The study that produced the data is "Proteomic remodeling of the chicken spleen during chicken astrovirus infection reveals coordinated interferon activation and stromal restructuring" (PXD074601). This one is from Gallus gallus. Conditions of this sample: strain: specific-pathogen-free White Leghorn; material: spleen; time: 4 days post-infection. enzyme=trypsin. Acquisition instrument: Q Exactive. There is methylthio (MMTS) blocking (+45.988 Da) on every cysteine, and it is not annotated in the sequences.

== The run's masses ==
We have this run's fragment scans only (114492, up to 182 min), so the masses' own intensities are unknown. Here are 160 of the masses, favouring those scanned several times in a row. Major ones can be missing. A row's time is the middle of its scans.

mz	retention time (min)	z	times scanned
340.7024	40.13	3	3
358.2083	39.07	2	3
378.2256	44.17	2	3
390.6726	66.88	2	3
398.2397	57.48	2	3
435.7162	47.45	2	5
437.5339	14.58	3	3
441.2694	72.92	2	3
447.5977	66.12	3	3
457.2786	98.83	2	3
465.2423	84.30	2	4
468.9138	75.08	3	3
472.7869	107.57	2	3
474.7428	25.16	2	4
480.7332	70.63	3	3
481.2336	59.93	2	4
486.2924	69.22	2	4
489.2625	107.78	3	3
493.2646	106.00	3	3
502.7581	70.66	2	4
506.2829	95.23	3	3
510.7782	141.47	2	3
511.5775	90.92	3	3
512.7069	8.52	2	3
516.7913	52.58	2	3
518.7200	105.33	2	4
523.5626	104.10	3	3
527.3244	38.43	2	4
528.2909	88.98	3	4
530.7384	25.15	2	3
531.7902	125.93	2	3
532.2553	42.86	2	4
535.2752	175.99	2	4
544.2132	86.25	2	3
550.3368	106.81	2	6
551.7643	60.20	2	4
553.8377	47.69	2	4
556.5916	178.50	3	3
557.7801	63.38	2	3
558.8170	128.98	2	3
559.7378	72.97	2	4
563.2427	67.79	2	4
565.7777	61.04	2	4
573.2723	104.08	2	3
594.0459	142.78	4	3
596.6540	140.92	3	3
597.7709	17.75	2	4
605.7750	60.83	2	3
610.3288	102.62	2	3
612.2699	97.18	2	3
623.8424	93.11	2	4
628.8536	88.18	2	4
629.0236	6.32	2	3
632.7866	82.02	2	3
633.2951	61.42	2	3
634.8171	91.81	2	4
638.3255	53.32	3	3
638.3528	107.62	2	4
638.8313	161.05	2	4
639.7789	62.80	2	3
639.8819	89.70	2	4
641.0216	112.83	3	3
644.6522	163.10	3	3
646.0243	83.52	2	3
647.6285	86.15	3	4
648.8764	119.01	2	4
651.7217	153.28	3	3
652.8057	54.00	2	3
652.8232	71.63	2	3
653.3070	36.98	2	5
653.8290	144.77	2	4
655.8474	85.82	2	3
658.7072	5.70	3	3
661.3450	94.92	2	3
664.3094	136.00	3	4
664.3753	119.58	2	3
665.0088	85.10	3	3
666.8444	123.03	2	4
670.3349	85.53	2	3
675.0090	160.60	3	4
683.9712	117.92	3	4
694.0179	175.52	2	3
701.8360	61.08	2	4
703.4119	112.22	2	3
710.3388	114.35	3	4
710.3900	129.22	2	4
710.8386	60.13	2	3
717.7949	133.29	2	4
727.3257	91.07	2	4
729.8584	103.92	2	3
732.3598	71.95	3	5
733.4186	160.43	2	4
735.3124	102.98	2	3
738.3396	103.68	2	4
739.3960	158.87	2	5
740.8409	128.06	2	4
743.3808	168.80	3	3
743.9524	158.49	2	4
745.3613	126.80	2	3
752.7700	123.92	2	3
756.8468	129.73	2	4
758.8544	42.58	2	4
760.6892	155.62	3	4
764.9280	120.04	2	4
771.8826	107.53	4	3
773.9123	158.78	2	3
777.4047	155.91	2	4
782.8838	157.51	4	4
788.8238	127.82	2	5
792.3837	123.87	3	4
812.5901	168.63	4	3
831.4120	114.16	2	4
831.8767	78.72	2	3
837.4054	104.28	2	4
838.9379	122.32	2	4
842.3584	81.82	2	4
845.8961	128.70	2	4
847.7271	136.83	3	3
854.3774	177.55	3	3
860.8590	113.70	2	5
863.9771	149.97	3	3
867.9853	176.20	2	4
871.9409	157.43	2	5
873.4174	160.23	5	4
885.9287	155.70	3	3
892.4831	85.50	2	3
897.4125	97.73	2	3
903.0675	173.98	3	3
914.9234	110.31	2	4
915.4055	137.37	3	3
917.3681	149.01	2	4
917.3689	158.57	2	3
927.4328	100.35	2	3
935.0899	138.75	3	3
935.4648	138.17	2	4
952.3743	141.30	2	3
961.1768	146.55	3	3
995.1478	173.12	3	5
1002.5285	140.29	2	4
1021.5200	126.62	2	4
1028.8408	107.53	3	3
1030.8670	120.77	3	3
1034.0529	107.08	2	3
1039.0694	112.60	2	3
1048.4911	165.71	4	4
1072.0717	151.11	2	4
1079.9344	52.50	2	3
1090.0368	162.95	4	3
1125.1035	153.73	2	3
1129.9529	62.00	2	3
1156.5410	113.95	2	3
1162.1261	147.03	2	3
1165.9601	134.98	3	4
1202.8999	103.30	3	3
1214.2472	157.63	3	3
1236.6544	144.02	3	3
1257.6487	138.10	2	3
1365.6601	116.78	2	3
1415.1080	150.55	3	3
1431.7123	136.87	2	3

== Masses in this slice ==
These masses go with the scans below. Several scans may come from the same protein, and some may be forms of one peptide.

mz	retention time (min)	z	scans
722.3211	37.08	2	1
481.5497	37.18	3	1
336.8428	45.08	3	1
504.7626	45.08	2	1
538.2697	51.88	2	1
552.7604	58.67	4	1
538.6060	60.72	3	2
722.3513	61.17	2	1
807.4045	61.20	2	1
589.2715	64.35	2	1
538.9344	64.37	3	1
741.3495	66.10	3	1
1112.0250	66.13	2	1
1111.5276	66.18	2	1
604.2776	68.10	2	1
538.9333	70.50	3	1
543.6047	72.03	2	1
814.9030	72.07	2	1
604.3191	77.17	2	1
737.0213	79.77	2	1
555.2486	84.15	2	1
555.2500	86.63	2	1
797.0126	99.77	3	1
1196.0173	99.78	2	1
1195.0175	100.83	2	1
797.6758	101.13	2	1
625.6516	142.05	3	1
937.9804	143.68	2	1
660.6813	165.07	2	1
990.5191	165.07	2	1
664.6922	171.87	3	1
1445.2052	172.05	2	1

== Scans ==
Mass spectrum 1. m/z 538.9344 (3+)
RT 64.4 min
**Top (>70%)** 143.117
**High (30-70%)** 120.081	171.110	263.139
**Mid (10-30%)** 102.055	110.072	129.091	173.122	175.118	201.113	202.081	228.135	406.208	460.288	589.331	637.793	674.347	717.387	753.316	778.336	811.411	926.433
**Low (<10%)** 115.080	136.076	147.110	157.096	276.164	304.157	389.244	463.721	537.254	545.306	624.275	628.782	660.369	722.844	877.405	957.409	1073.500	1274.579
Fragment assignments: y1 +R (175.118); y2 +E (304.157); y4 +QI (545.306); y5 +E (674.347); y6 +H (811.411); y6 2+ (406.208); y7 +N[+0.9840] (926.433); y7 2+ (463.721); y8 +F (1073.500); y8 2+ (537.254); y10 +SN (1274.579); y10 2+ (637.793); y12 2+ +GI (722.844); b2 +AV (171.110); b3 +G (228.135); y10-H2O 2+ (628.782); a2 (143.117); internal VG (157.096); internal SN (202.081); Imm-E (102.055); Imm-H (110.072); Imm-F (120.081)
Best hit: AVGISNFN[+0.9840]HEQIER
Reliability: high
Other candidates: -

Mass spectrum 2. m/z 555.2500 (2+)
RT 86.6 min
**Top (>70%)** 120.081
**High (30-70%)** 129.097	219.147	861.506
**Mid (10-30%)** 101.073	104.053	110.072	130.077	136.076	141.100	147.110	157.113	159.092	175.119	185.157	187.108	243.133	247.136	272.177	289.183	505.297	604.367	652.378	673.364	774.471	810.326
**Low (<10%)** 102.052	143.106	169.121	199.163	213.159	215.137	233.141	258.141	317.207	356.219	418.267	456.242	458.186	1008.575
Fragment assignments: y1 +K (147.110); y6 (810.326); y2-H2O (258.141); a2 (272.177); Imm-H (110.072); Imm-F (120.081); Imm-W (159.092)
Best hit: LWCTFHEK
Reliability: fairly high
Other candidates: -

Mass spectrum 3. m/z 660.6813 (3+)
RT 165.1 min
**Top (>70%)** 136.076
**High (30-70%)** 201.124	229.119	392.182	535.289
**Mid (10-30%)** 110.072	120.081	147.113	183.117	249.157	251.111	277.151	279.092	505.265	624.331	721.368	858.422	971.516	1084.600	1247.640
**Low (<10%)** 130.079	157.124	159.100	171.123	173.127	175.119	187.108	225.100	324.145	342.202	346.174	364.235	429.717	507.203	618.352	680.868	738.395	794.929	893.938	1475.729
Fragment assignments: y1 +K (147.113); y5 (535.289); y6 +W (721.368); y7 +H (858.422); y7 2+ (429.717); y8 +I (971.516); y9 +L (1084.600); y10 2+ +Y (624.331); y11 2+ +L (680.868); y12 2+ +D (738.395); y13 2+ +L (794.929); b2 +LD (229.119); b3 +Y (392.182); b4 +L (505.265); y2-NH3 (277.151); a2 (201.124); internal HW (324.145); internal LDL (342.202); internal LIH (364.235); Imm-H (110.072); Imm-F (120.081); Imm-Y (136.076)
Best hit: LDYLDLYLIHWPSGFK
Reliability: high
Other candidates: -

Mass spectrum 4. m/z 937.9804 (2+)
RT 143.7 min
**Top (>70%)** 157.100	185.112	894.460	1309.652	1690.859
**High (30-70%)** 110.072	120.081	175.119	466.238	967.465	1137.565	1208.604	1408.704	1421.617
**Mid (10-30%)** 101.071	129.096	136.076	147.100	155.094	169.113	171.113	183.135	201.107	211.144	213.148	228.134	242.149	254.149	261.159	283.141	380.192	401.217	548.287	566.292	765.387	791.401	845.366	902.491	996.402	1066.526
Fragment assignments: y1 +R (175.119); y4 +AGY (466.238); y7 +AID (765.387); y9 +MA (967.465); y10 +V (1066.526); y11 +A (1137.565); y12 +A (1208.604); y13 +T (1309.652); y14 +V (1408.704); y17 +PGQ (1690.859); y18 2+ +P (894.460); b6 (566.292); b6-H2O (548.287); b9-H2O (791.401); a2 (157.100); a3 (254.149); internal AV (171.113); internal QV (228.134); internal AAV (242.149); internal PGQ (283.141); internal PPGQ (380.192); Imm-Q (101.071); Imm-Y (136.076)
Best hit: SPPGQVTAAVMAAIDAGYR
Reliability: fairly high
Other candidates: -

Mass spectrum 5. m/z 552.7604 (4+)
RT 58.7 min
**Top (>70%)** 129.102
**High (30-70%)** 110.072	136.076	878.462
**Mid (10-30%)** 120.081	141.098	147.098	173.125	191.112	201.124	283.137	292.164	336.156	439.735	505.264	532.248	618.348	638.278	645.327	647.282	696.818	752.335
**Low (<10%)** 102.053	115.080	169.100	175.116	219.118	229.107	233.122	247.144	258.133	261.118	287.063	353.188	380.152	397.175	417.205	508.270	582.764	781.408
Fragment assignments: y4 (505.264); y5 +L (618.348); y6 +Y (781.408); y7 +P (878.462); y7 2+ (439.735); y8 2+ +H (508.270); y9 2+ +C (582.764); y10 2+ +E (647.282); y11 2+ +V (696.818); b2 +YK (292.164); y1-H2O (129.102); y10-H2O 2+ (638.278); y12-NH3 2+ (752.335); b6-NH3 2+ (336.156); internal PAN (283.137); internal CH (287.063); Imm-H (110.072); Imm-Y (136.076)
Best hit: YKPANNQVECHPYLTQEK
Reliability: high
Other candidates: -

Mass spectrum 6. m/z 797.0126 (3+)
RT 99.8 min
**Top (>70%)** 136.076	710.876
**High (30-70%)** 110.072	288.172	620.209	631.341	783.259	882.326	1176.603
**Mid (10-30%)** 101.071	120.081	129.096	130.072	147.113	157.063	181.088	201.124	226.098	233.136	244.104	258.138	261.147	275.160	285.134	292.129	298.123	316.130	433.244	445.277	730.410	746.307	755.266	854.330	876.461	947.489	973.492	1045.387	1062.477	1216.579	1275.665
Fragment assignments: y1 +K (147.113); y4 +GIQ (445.277); y6 +GE (631.341); y7 +V (730.410); y9 +NE (973.492); y11 +NE (1216.579); b2 +HF (285.134); b6 (783.259); b7 +V (882.326); b8 +Y (1045.387); a6 (755.266); a7 (854.330); internal YQ (292.129); Imm-Q (101.071); Imm-H (110.072); Imm-F (120.081); Imm-Y (136.076)
Best hit: HFDCAYVYQNENEVGEGIQK
Reliability: high
Other candidates: -
Probable co-eluting peptide: EWVTQATGVWTANK/2 at m/z 795.90, with b2 (316.130); y4 (433.244); y8 (876.461); y9 (947.489); y11 (1176.603); y12 (1275.665)

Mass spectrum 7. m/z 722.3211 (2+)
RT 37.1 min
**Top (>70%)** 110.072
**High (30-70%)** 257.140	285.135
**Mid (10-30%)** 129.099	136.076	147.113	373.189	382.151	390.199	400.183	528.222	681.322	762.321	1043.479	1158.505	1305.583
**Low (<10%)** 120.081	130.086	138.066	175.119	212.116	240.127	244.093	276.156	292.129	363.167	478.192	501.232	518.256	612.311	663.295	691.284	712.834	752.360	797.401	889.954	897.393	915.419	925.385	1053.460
Fragment assignments: y1 +K (147.113); y2 +E (276.156); y3 +N (390.199); y4 +Q (518.256); y5 +Y (681.322); y6 +A (752.360); y7 +Y (915.419); y9 +GA (1043.479); y10 +D (1158.505); y11 +F (1305.583); b2 +HF (285.135); b5 +DGA (528.222); b6 +Y (691.284); b7 +A (762.321); b8 +Y (925.385); y1-NH3 (130.086); y4-NH3 (501.232); b3-H2O (382.151); a2 (257.140); a8 (897.393); internal NE (244.093); internal YQ (292.129); internal AYQ (363.167); Imm-H (110.072); Imm-F (120.081); Imm-Y (136.076)
Best hit: HFDGAYAYQNEK with an M+1 precursor
Reliability: high
Other candidates: -

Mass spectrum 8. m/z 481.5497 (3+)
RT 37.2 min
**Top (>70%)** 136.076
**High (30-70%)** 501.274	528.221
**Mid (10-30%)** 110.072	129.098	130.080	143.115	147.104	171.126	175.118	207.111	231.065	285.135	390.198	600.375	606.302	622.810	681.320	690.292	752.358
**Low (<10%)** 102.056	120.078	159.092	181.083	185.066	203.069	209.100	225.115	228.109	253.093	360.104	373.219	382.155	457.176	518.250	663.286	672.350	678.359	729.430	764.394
Fragment assignments: y3 +NEK (390.198); y5 +YQ (681.320); y6 +A (752.358); b2 +HF (285.135); b5 +DGA (528.221); b3-H2O (382.155); Imm-E (102.056); Imm-H (110.072); Imm-Y (136.076)
Best hit: HFDGAYAYQNEK
Reliability: high
Other candidates: -

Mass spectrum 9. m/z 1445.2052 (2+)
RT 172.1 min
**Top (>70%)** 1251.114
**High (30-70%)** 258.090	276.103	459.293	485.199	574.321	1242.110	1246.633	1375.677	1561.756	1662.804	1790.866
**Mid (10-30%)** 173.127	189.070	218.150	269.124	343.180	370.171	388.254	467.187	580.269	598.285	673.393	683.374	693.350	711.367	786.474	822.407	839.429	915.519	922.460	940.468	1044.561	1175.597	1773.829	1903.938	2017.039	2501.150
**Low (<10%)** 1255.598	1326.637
Fragment assignments: y2 +AK (218.150); y4 +GL (388.254); y5 +A (459.293); y6 +D (574.321); y7 +V (673.393); y8 +L (786.474); y9 +E (915.519); y10 +E (1044.561); y11 +M (1175.597); y12 +A (1246.633); y13 +E (1375.677); y14 +W (1561.756); y15 +T (1662.804); y16 +Q (1790.866); y17 +L (1903.938); y18 +L (2017.039); y23 2+ (1251.114); b2 +GM (189.070); b3 +S (276.103); y16-NH3 (1773.829); y23-H2O 2+ (1242.110); b3-H2O (258.090); internal PGN (269.124); internal PGNT (370.171); internal PGNTD (485.199); internal PGNTDL (598.285)
Best hit: GMSIPGNTDLLQTWEAMEELVDAGLAK
Reliability: high
Other candidates: -

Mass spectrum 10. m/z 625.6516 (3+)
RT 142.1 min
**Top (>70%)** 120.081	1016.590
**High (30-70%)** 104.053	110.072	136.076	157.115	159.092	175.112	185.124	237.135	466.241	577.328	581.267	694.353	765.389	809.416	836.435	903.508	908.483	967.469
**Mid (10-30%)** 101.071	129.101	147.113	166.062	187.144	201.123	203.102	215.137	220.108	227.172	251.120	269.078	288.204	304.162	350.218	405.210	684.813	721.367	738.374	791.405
Same neutral mass as scan 4, at another charge, but 2 min earlier. Shared peaks include that scan's y4, y7 and y9.
Fragment assignments: y4 (466.241); y5 +D (581.267); y6 +I (694.353); y7 +A (765.389); y8 +A (836.435); y9 +M (967.469); b8 (738.374); b9 +A (809.416); b10 +V (908.483); b9-H2O (791.405); internal VT (201.123); Imm-Q (101.071); Imm-M (104.053); Imm-Y (136.076)
Best hit: SPPGQVTAAVMAAIDAGYR
Reliability: fairly high
Other candidates: -

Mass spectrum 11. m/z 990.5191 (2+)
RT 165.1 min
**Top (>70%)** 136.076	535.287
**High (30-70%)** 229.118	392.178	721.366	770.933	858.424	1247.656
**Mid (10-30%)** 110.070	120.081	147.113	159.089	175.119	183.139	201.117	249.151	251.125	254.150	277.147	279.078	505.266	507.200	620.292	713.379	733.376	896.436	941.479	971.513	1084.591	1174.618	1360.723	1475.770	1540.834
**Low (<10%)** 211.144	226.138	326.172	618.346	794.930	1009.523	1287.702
The same neutral mass as scan 3, at another charge and at about the same time. Recurring here: scan 3's b4, y1, y5, y6, y7, y8, y9 and y13 2+.
Fragment assignments: y1 +K (147.113); y5 (535.287); y6 +W (721.366); y7 +H (858.424); y8 +I (971.513); y9 +L (1084.591); y10 +Y (1247.656); y12 +DL (1475.770); y13 2+ +L (794.930); b2 +LD (229.118); b3 +Y (392.178); b4 +L (505.266); b5 +D (620.292); b6 +L (733.376); b7 +Y (896.436); b8 +L (1009.523); Imm-H (110.070); Imm-F (120.081); Imm-Y (136.076); Imm-W (159.089)
Best hit: LDYLDLYLIHWPSGFK
Reliability: high
Other candidates: -

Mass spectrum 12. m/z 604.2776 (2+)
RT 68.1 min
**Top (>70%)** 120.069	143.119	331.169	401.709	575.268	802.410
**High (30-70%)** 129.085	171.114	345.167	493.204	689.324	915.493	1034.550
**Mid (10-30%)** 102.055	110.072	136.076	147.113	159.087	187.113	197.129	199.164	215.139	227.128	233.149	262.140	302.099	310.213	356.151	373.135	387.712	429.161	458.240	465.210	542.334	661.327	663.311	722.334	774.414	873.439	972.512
Fragment assignments: y1 +K (147.113); y2 +D (262.140); y5 +PTD (575.268); y6 +F (722.334); b4 (373.135); Imm-E (102.055)
Best hit: AGEDLFPTDDK
Reliability: fairly high
Other candidates: -

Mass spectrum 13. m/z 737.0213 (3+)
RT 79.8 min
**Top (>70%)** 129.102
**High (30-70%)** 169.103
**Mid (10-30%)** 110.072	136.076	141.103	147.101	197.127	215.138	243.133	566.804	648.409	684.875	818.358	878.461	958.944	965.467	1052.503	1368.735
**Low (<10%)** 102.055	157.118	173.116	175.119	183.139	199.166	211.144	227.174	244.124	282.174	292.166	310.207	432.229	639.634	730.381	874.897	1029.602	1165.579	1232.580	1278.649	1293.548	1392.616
Fragment assignments: y7 (878.461); y10 +ECH (1293.548); y11 +V (1392.616); y14 2+ +NNQ (874.897); y16 2+ +PA (958.944); b2 +YK (292.166); y1-H2O (129.102); Imm-E (102.055); Imm-H (110.072); Imm-Y (136.076)
Best hit: YKPANNQVECHPYLTQEK with an M+1 precursor
Reliability: medium
Other candidates: -

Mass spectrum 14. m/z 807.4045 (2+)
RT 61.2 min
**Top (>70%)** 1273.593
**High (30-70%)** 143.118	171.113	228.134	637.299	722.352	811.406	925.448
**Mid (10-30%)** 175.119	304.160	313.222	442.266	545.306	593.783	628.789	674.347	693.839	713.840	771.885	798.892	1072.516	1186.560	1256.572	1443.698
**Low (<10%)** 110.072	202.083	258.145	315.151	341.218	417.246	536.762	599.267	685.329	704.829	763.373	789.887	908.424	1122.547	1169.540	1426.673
Compared with scan 1, this peptide measures about 0.99 Da lighter. Shared peaks include scan 1's b2, b3, y1, y2, y4, y5 and y6. Shifted by that mass, divided by the ion's charge: that scan's y7 to 925.448, y8 to 1072.516, y8 2+ to 536.762, y10 to 1273.593, y10 2+ to 637.299.
Fragment assignments: y1 +R (175.119); y2 +E (304.160); y3 +I (417.246); y4 +Q (545.306); y5 +E (674.347); y6 +H (811.406); y7 +N (925.448); y8 +F (1072.516); y8 2+ (536.762); y9 +N (1186.560); y9 2+ (593.783); y10 +S (1273.593); y10 2+ (637.299); y11 2+ +I (693.839); y12 +G (1443.698); y12 2+ (722.352); y13 2+ +V (771.885); b2 +AV (171.113); b3 +G (228.134); b4 +I (341.218); y7-NH3 (908.424); y9-NH3 (1169.540); y10-NH3 (1256.572); y10-NH3 2+ (628.789); y11-NH3 2+ (685.329); y12-NH3 (1426.673); y12-NH3 2+ (713.840); y13-NH3 2+ (763.373); a2 (143.118); a4 (313.222); p-NH3 2+ (798.892); internal SN (202.083); internal GIS (258.145); Imm-H (110.072)
Best hit: AVGISNFNHEQIER
Reliability: high
Other candidates: -

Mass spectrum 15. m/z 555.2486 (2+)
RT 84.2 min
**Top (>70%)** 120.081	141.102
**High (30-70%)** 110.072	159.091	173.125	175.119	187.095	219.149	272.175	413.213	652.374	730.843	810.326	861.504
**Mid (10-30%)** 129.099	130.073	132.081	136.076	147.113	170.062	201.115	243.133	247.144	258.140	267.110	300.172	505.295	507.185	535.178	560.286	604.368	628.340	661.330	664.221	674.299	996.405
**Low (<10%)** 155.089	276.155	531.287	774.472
Fragment assignments: y1 +K (147.113); y2 +E (276.155); y3 +H (413.213); y4 +F (560.286); y5 +T (661.330); y6 +C (810.326); y7 +W (996.405); b2 +LW (300.172); a2 (272.175); internal CTFH (535.178); Imm-H (110.072); Imm-F (120.081); Imm-W (159.091)
Best hit: LWCTFHEK
Reliability: high
Other candidates: -

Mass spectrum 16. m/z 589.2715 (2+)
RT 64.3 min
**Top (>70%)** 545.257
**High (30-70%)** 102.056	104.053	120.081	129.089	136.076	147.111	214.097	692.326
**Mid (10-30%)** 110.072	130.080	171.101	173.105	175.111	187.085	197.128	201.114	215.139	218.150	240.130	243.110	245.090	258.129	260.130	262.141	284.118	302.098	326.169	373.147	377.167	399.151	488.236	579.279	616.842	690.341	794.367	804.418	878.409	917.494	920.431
Fragment assignments: y1 +K (147.111); y2 +D (262.141); y3 +D (377.167); y5 +PA (545.257); y6 +F (692.326); y8 +DL (920.431); internal GED (302.098); internal PADD (399.151); Imm-E (102.056); Imm-F (120.081)
Best hit: AGEDLFPADDK
Reliability: high
Other candidates: -

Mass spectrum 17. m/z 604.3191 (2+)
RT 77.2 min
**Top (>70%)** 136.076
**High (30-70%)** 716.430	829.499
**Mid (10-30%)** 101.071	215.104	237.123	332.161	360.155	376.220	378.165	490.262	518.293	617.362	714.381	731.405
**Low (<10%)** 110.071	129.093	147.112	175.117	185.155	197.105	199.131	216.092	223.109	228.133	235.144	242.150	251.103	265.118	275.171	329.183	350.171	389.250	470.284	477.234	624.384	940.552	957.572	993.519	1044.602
Fragment assignments: y1 +K (147.112); y3 +GA (275.171); y4 +T (376.220); y5 +N (490.262); y7 +QL (731.405); b2 +[+42.0106]-AT (215.104); b3 +Y (378.165); b4 +V (477.234); y5-NH3 2+ (237.123); y7-NH3 (714.381); b3-H2O (360.155); a3 (350.171); internal VQ (228.133); internal QL (242.150); internal TY (265.118); internal LNT (329.183); Imm-Q (101.071); Imm-Y (136.076)
Best hit: [+42.0106]-ATYVQLNTGAK
Reliability: high
Other candidates: -
Probable co-eluting peptide: YSQLVVETIR/2 at m/z 604.34, with b2 (251.103); y3 (389.250); y4 (518.293); y5 (617.362); y6 (716.430); y8 (957.572); y9 (1044.602)

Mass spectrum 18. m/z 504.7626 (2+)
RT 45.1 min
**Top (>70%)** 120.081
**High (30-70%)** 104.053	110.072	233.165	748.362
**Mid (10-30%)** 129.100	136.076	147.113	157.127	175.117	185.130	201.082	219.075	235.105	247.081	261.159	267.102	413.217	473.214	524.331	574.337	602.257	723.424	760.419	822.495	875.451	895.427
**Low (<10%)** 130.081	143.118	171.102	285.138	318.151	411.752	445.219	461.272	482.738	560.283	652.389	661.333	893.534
Fragment assignments: y1 +K (147.113); y3 +HE (413.217); y4 +F (560.283); y5 +T (661.333); y6 +S (748.362); y7 +F (895.427); b2 +LF (261.159); a2 (233.165); internal STFH (473.214); Imm-H (110.072); Imm-F (120.081)
Best hit: LFSTFHEK
Reliability: high
Other candidates: -

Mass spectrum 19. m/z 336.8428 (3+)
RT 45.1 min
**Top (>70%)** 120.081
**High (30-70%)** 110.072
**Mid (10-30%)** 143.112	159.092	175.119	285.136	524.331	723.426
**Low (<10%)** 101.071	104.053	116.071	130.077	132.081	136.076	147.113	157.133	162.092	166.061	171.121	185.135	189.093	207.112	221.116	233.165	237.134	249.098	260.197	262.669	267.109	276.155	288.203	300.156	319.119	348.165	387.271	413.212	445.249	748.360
The same neutral mass as scan 18, in a different charge state and at about the same time. The peaks in common include that scan's y1, y3 and y6.
Fragment assignments: y1 +K (147.113); y2 +E (276.155); y3 +H (413.212); y3 2+ (207.112); y5 3+ +TF (221.116); y6 +S (748.360); a2 (233.165); internal HE-H2O (249.098); internal HE (267.109); internal FH (285.136); Imm-H (110.072); Imm-F (120.081)
Best hit: LFSTFHEK
Reliability: fairly high
Other candidates: -

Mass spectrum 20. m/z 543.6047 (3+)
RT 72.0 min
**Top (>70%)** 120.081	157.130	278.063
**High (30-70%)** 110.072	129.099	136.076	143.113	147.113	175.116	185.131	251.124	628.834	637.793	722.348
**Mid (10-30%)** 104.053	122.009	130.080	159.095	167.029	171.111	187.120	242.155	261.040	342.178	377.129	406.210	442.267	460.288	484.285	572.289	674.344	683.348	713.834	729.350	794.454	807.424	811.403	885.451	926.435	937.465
Fragment assignments: y1 +R (175.116); y5 (674.344); y6 +H (811.403); y6 2+ (406.210); y7 +N[+0.9840] (926.435); y10 2+ +SNF (637.793); b2 +AI (185.131); b5 +GIS (442.267); y12-H2O 2+ (713.834); b9-H2O (937.465); Imm-H (110.072); Imm-F (120.081)
Best hit: AIGISNFN[+0.9840]HEQIER
Reliability: fairly high
Other candidates: -

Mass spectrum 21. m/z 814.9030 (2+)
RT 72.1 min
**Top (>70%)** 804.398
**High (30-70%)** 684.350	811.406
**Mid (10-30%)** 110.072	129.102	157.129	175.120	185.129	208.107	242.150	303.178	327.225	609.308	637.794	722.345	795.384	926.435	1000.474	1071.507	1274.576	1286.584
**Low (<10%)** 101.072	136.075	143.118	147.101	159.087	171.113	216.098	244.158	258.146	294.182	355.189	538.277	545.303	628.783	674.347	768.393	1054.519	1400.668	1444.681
Same neutral mass as scan 20, at another charge and at about the same time. The peaks in common include that scan's b2, y1, y5, y6, y7 and y10 2+.
Fragment assignments: y1 +R (175.120); y4 +QIE (545.303); y5 +E (674.347); y6 +H (811.406); y7 +N[+0.9840] (926.435); y10 +SNF (1274.576); y10 2+ (637.794); y12 +GI (1444.681); b2 +AI (185.129); b3 +G (242.150); y10-H2O 2+ (628.783); internal GIS (258.146); Imm-Q (101.072); Imm-H (110.072)
Best hit: AIGISNFN[+0.9840]HEQIER
Reliability: high
Other candidates: -

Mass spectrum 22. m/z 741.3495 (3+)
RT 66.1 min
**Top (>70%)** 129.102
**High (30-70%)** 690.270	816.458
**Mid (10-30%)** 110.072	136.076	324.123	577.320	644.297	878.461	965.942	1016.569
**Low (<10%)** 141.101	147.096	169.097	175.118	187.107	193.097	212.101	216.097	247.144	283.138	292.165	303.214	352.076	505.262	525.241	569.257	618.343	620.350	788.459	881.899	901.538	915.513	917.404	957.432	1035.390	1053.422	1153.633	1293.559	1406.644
Fragment assignments: y4 (505.262); y5 +L (618.343); y7 +PY (878.461); y10 +ECH (1293.559); y11 +I (1406.644); y14 2+ +NNQ (881.899); y16 2+ +PA (965.942); y16 3+ (644.297); b2 +YK (292.165); y1-H2O (129.102); y16-NH3 2+ (957.432); internal PAN (283.138); internal PANNQ (525.241); Imm-H (110.072); Imm-Y (136.076)
Best hit: YKPANNQIECHPYLTQEK
Reliability: fairly high
Other candidates: -

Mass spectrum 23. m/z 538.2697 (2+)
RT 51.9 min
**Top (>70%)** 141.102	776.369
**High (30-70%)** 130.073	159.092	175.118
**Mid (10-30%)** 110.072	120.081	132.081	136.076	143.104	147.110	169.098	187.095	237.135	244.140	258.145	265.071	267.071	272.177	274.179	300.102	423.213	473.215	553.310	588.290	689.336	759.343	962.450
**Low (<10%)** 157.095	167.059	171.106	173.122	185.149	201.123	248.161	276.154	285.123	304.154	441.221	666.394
Fragment assignments: y1 +R (175.118); y3 +HE (441.221); y4 +F (588.290); y5 +T (689.336); y6 +S (776.369); y7 +W (962.450); y3-H2O (423.213); y6-NH3 (759.343); y7-NH3 2+ (473.215); a2 (272.177); Imm-H (110.072); Imm-F (120.081); Imm-W (159.092)
Best hit: LWSTFHER
Reliability: high
Other candidates: -

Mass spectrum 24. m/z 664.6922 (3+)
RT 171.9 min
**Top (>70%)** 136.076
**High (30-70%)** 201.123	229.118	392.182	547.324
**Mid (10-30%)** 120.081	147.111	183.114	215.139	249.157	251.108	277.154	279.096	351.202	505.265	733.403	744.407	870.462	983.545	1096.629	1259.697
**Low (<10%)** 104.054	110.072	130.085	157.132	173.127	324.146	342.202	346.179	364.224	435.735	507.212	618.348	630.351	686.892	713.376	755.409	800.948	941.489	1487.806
Fragment assignments: y1 +K (147.111); y3 +GF (351.202); y5 +PV (547.324); y6 +W (733.403); y7 +H (870.462); y7 2+ (435.735); y8 +I (983.545); y9 +L (1096.629); y10 +Y (1259.697); y10 2+ (630.351); y11 2+ +L (686.892); y12 +D (1487.806); y12 2+ (744.407); y13 2+ +L (800.948); b2 +LD (229.118); b3 +Y (392.182); b4 +L (505.265); y1-NH3 (130.085); y2-NH3 (277.154); a2 (201.123); internal DY (279.096); internal HW (324.146); internal LDL (342.202); internal DYLD (507.212); Imm-H (110.072); Imm-F (120.081); Imm-Y (136.076)
Best hit: LDYLDLYLIHWPVGFK
Reliability: high
Other candidates: -

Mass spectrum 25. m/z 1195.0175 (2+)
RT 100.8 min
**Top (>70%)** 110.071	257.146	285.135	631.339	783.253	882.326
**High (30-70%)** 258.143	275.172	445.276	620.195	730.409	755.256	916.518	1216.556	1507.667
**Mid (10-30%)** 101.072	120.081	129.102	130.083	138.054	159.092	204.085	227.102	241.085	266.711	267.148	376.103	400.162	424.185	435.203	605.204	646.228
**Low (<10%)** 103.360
Same neutral mass as scan 6, in a different charge state. The peaks in common include scan 6's b2, b6, b7, y4, y6 and y7.
Fragment assignments: y2 +QK (275.172); y4 +GI (445.276); y6 +GE (631.339); y7 +V (730.409); b2 +HF (285.135); b3 +D (400.162); b5 +CA (620.195); b6 +Y (783.253); b7 +V (882.326); y1-H2O (129.102); y2-NH3 (258.143); Imm-Q (101.072); Imm-H (110.071); Imm-F (120.081)
Best hit: HFDCAYVYQNENEVGEGIQK
Reliability: fairly high
Other candidates: -

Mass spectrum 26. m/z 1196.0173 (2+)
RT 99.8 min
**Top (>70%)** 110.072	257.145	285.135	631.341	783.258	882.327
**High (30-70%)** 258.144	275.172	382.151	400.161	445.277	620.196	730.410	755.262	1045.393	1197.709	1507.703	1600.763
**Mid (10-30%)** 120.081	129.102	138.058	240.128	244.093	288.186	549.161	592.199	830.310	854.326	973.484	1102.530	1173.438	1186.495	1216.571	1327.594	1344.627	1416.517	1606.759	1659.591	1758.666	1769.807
Fragment assignments: y2 +QK (275.172); y4 +GI (445.277); y6 +GE (631.341); y7 +V (730.410); y9 +NE (973.484); y10 +E (1102.530); y11 +N (1216.571); y12 +Q (1344.627); y13 +Y (1507.703); y14 +V (1606.759); y15 +Y (1769.807); b2 +HF (285.135); b3 +D (400.161); b4 +C (549.161); b5 +A (620.196); b6 +Y (783.258); b7 +V (882.327); b8 +Y (1045.393); b9 +Q (1173.438); b11 +NE (1416.517); b13 +NE (1659.591); b13 2+ (830.310); b14 +V (1758.666); y1-H2O (129.102); y2-NH3 (258.144); y12-NH3 (1327.594); b3-H2O (382.151); a2 (257.145); a5 (592.199); a6 (755.262); a7 (854.326); p-NH3 2+ (1186.495); internal NE (244.093); Imm-H (110.072); Imm-F (120.081)
Best hit: HFDCAYVYQNENEVGEGIQK with an M+2 precursor
Reliability: high
Other candidates: -

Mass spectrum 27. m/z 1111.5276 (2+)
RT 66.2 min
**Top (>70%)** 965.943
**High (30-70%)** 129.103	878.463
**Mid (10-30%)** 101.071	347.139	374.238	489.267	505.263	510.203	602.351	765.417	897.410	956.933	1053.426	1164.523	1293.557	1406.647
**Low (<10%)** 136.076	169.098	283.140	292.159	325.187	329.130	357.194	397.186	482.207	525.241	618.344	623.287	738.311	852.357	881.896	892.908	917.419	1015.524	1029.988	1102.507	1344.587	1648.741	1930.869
The same neutral mass as scan 22, at another charge and at about the same time. The peaks in common include scan 22's y4, y5, y7, y10, y11, y14 2+ and y16 2+.
Fragment assignments: y4 (505.263); y5 +L (618.344); y7 +PY (878.463); y8 +H (1015.524); y9 +C (1164.523); y10 +E (1293.557); y11 +I (1406.647); y13 +NQ (1648.741); y14 2+ +N (881.896); y15 2+ +A (917.419); y16 +P (1930.869); y16 2+ (965.943); y17 2+ +K (1029.988); b11 (1344.587); y1-H2O (129.103); y16-H2O 2+ (956.933); p-H2O 2+ (1102.507); internal PA (169.098); internal PAN (283.140); internal PANN (397.186); internal PANNQ (525.241); Imm-Q (101.071); Imm-Y (136.076)
Best hit: YKPANNQIECHPYLTQEK
Reliability: high
Other candidates: -

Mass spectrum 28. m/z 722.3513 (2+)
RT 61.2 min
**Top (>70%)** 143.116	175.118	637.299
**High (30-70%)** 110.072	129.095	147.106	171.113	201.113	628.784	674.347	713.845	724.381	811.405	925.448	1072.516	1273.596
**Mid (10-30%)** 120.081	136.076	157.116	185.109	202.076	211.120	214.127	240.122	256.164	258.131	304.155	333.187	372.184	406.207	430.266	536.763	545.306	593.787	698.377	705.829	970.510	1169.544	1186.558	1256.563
Relative to scan 14, this peptide measures about 170.11 Da lighter. Recurring here: scan 14's y6, y7, y8, y8 2+, y9, y9 2+, y10 and y10 2+. Moved by the same mass: scan 14's b4 to 171.113 (b2 here).
Fragment assignments: y1 +R (175.118); y4 +QIE (545.306); y5 +E (674.347); y6 +H (811.405); y6 2+ (406.207); y7 +N (925.448); y8 +F (1072.516); y8 2+ (536.763); y9 +N (1186.558); y9 2+ (593.787); y10 +S (1273.596); y10 2+ (637.299); b2 +GI (171.113); b4 +SN (372.184); y9-NH3 (1169.544); y10-NH3 (1256.563); y10-NH3 2+ (628.784); a2 (143.116); p-NH3 2+ (713.845); Imm-H (110.072); Imm-F (120.081)
Best hit: GISNFNHEQIER
Reliability: high
Other candidates: -

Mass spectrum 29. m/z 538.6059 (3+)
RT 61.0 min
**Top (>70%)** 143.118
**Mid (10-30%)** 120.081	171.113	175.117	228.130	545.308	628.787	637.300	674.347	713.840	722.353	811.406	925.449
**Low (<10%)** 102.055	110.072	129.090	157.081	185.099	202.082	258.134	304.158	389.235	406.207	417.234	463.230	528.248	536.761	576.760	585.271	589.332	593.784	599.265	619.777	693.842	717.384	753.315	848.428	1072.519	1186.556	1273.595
The same neutral mass as scan 14, in a different charge state and at about the same time. Shared peaks include that scan's y8, y8 2+, y9, y9 2+, y10, y10 2+, y11 2+ and y12 2+.
Fragment assignments: y1 +R (175.117); y2 +E (304.158); y4 +QI (545.308); y5 +E (674.347); y6 +H (811.406); y6 2+ (406.207); y7 +N (925.449); y7 2+ (463.230); y8 +F (1072.519); y8 2+ (536.761); y9 +N (1186.556); y9 2+ (593.784); y10 +S (1273.595); y10 2+ (637.300); y11 2+ +I (693.842); y12 2+ +G (722.353); b2 +AV (171.113); y8-NH3 2+ (528.248); y9-NH3 2+ (585.271); y10-NH3 2+ (628.787); y12-NH3 2+ (713.840); a2 (143.118); internal SN (202.082); Imm-E (102.055); Imm-H (110.072); Imm-F (120.081)
Best hit: AVGISNFNHEQIER
Reliability: high
Other candidates: -

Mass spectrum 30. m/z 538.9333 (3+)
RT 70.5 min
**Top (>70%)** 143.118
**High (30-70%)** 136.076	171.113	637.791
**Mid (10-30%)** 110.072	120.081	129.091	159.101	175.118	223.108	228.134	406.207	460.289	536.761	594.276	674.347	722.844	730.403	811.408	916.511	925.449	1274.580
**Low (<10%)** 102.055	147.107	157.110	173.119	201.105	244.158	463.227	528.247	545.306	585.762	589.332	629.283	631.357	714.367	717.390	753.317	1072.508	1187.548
The same precursor as scan 1, but 6 min later. A modification may sit on another residue here, which would move the fragments between the two sites. Shared peaks include that scan's y1, y4, y5, y6, y6 2+, y10, y10 2+ and y12 2+.
Fragment assignments: y1 +R (175.118); y4 +QIE (545.306); y5 +E (674.347); y6 +H (811.408); y6 2+ (406.207); y7 +N (925.449); y7 2+ (463.227); y8 +F (1072.508); y8 2+ (536.761); y9 +N[+0.9840] (1187.548); y9 2+ (594.276); y10 +S (1274.580); y10 2+ (637.791); y12 2+ +GI (722.844); b2 +AV (171.113); b3 +G (228.134); y1-H2O (157.110); y8-NH3 2+ (528.247); y9-NH3 2+ (585.762); y10-NH3 2+ (629.283); a2 (143.118); Imm-E (102.055); Imm-H (110.072); Imm-F (120.081)
Best hit: AVGISN[+0.9840]FNHEQIER
Reliability: high
Other candidates: -

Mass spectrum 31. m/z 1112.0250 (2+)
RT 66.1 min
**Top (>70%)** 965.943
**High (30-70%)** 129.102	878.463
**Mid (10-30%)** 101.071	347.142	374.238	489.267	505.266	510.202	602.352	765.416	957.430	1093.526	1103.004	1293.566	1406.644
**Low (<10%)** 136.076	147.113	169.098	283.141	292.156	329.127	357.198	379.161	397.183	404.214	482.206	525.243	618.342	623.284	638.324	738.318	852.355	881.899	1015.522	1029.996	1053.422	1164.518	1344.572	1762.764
Fragment assignments: y1 +K (147.113); y3 +QE (404.214); y4 +T (505.266); y5 +L (618.342); y7 +PY (878.463); y8 +H (1015.522); y9 +C (1164.518); y10 +E (1293.566); y11 +I (1406.644); y14 2+ +NNQ (881.899); y16 2+ +PA (965.943); y17 2+ +K (1029.996); b11 (1344.572); y1-H2O (129.102); y16-NH3 2+ (957.430); p-NH3 2+ (1103.004); internal PA (169.098); internal PAN (283.141); internal PANN (397.183); internal PANNQ (525.243); internal PANNQI (638.324); Imm-Q (101.071); Imm-Y (136.076)
Best hit: YKPANNQIECHPYLTQEK with an M+1 precursor
Reliability: high
Other candidates: -

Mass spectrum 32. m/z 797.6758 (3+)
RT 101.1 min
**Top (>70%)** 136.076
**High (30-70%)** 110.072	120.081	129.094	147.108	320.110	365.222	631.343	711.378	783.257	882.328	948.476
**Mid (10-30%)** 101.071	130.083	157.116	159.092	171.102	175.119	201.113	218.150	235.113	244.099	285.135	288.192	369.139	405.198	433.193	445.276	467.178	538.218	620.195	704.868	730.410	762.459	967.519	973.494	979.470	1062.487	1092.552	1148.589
Fragment assignments: y4 (445.276); y6 +GE (631.343); y7 +V (730.410); y9 +NE (973.494); b2 +HF (285.135); b5 +DCA (620.195); b6 +Y (783.257); b7 +V (882.328); Imm-Q (101.071); Imm-H (110.072); Imm-F (120.081); Imm-Y (136.076)
Best hit: HFDCAYVYQN[+0.9840]ENEVGEGIQK with an M+1 precursor
Reliability: low
Other candidates: HFDCAYVYQ[+0.9840]NENEVGEGIQK with an M+1 precursor [very low]; HFDCAYVYQNENEVGEGIQK with an M+2 precursor [very low]
Either deamidation, or the instrument picked a heavier isotope.

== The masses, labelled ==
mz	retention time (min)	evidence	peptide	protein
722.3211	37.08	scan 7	HFDGAYAYQNEK with an M+1 precursor	a variant or close relative of AKR1B1
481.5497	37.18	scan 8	HFDGAYAYQNEK	a variant or close relative of AKR1B1
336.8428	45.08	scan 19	LFSTFHEK	a variant or close relative of AKR1B1
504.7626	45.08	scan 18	LFSTFHEK	a variant or close relative of AKR1B1
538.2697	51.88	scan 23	LWSTFHER	a variant or close relative of AKR1B1
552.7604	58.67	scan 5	YKPANNQVECHPYLTQEK	AKR1B1
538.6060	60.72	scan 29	AVGISNFNHEQIER	AKR1B1
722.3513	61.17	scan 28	GISNFNHEQIER	AKR1B1
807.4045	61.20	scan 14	AVGISNFNHEQIER	AKR1B1
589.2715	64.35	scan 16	AGEDLFPADDK	AKR1B1
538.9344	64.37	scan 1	AVGISNFN[+0.9840]HEQIER	AKR1B1
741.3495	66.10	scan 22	YKPANNQIECHPYLTQEK	a variant or close relative of AKR1B1
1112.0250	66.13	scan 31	YKPANNQIECHPYLTQEK with an M+1 precursor	a variant or close relative of AKR1B1
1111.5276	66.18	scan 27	YKPANNQIECHPYLTQEK	a variant or close relative of AKR1B1
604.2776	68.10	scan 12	AGEDLFPTDDK	a variant or close relative of AKR1B1
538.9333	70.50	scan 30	AVGISN[+0.9840]FNHEQIER	AKR1B1
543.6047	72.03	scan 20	AIGISNFN[+0.9840]HEQIER	a variant or close relative of AKR1B1
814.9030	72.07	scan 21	AIGISNFN[+0.9840]HEQIER	a variant or close relative of AKR1B1
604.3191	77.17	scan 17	[+42.0106]-ATYVQLNTGAK	AKR1B1
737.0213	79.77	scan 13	YKPANNQVECHPYLTQEK with an M+1 precursor (uncertain)	AKR1B1, if the peptide is right
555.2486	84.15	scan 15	LWCTFHEK	AKR1B1
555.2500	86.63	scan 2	LWCTFHEK	AKR1B1
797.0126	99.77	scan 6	HFDCAYVYQNENEVGEGIQK	AKR1B1
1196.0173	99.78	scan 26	HFDCAYVYQNENEVGEGIQK with an M+2 precursor	AKR1B1
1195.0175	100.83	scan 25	HFDCAYVYQNENEVGEGIQK	AKR1B1
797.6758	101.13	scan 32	HFDCAYVYQN[+0.9840]ENEVGEGIQK with an M+1 precursor (uncertain)	AKR1B1
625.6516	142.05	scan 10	SPPGQVTAAVMAAIDAGYR	AKR1B1
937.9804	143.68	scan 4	SPPGQVTAAVMAAIDAGYR	AKR1B1
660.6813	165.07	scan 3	LDYLDLYLIHWPSGFK	a variant or close relative of AKR1B1
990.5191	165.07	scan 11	LDYLDLYLIHWPSGFK	a variant or close relative of AKR1B1
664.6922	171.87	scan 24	LDYLDLYLIHWPVGFK	AKR1B1
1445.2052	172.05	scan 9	GMSIPGNTDLLQTWEAMEELVDAGLAK	AKR1B1

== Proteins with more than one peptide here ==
- Scans 1, 2, 3, 4, 5, 6, 7, 8, 9, 10, 11, 12, 14, 15, 16, 17, 18, 19, 20, 21, 22, 23, 24, 25, 26, 27, 28, 29, 30, 31 and 32: 17 peptides of aldose reductase (AKR1B1, A0A8V0YJV4) or of its close relatives. Scan 13 may belong here too.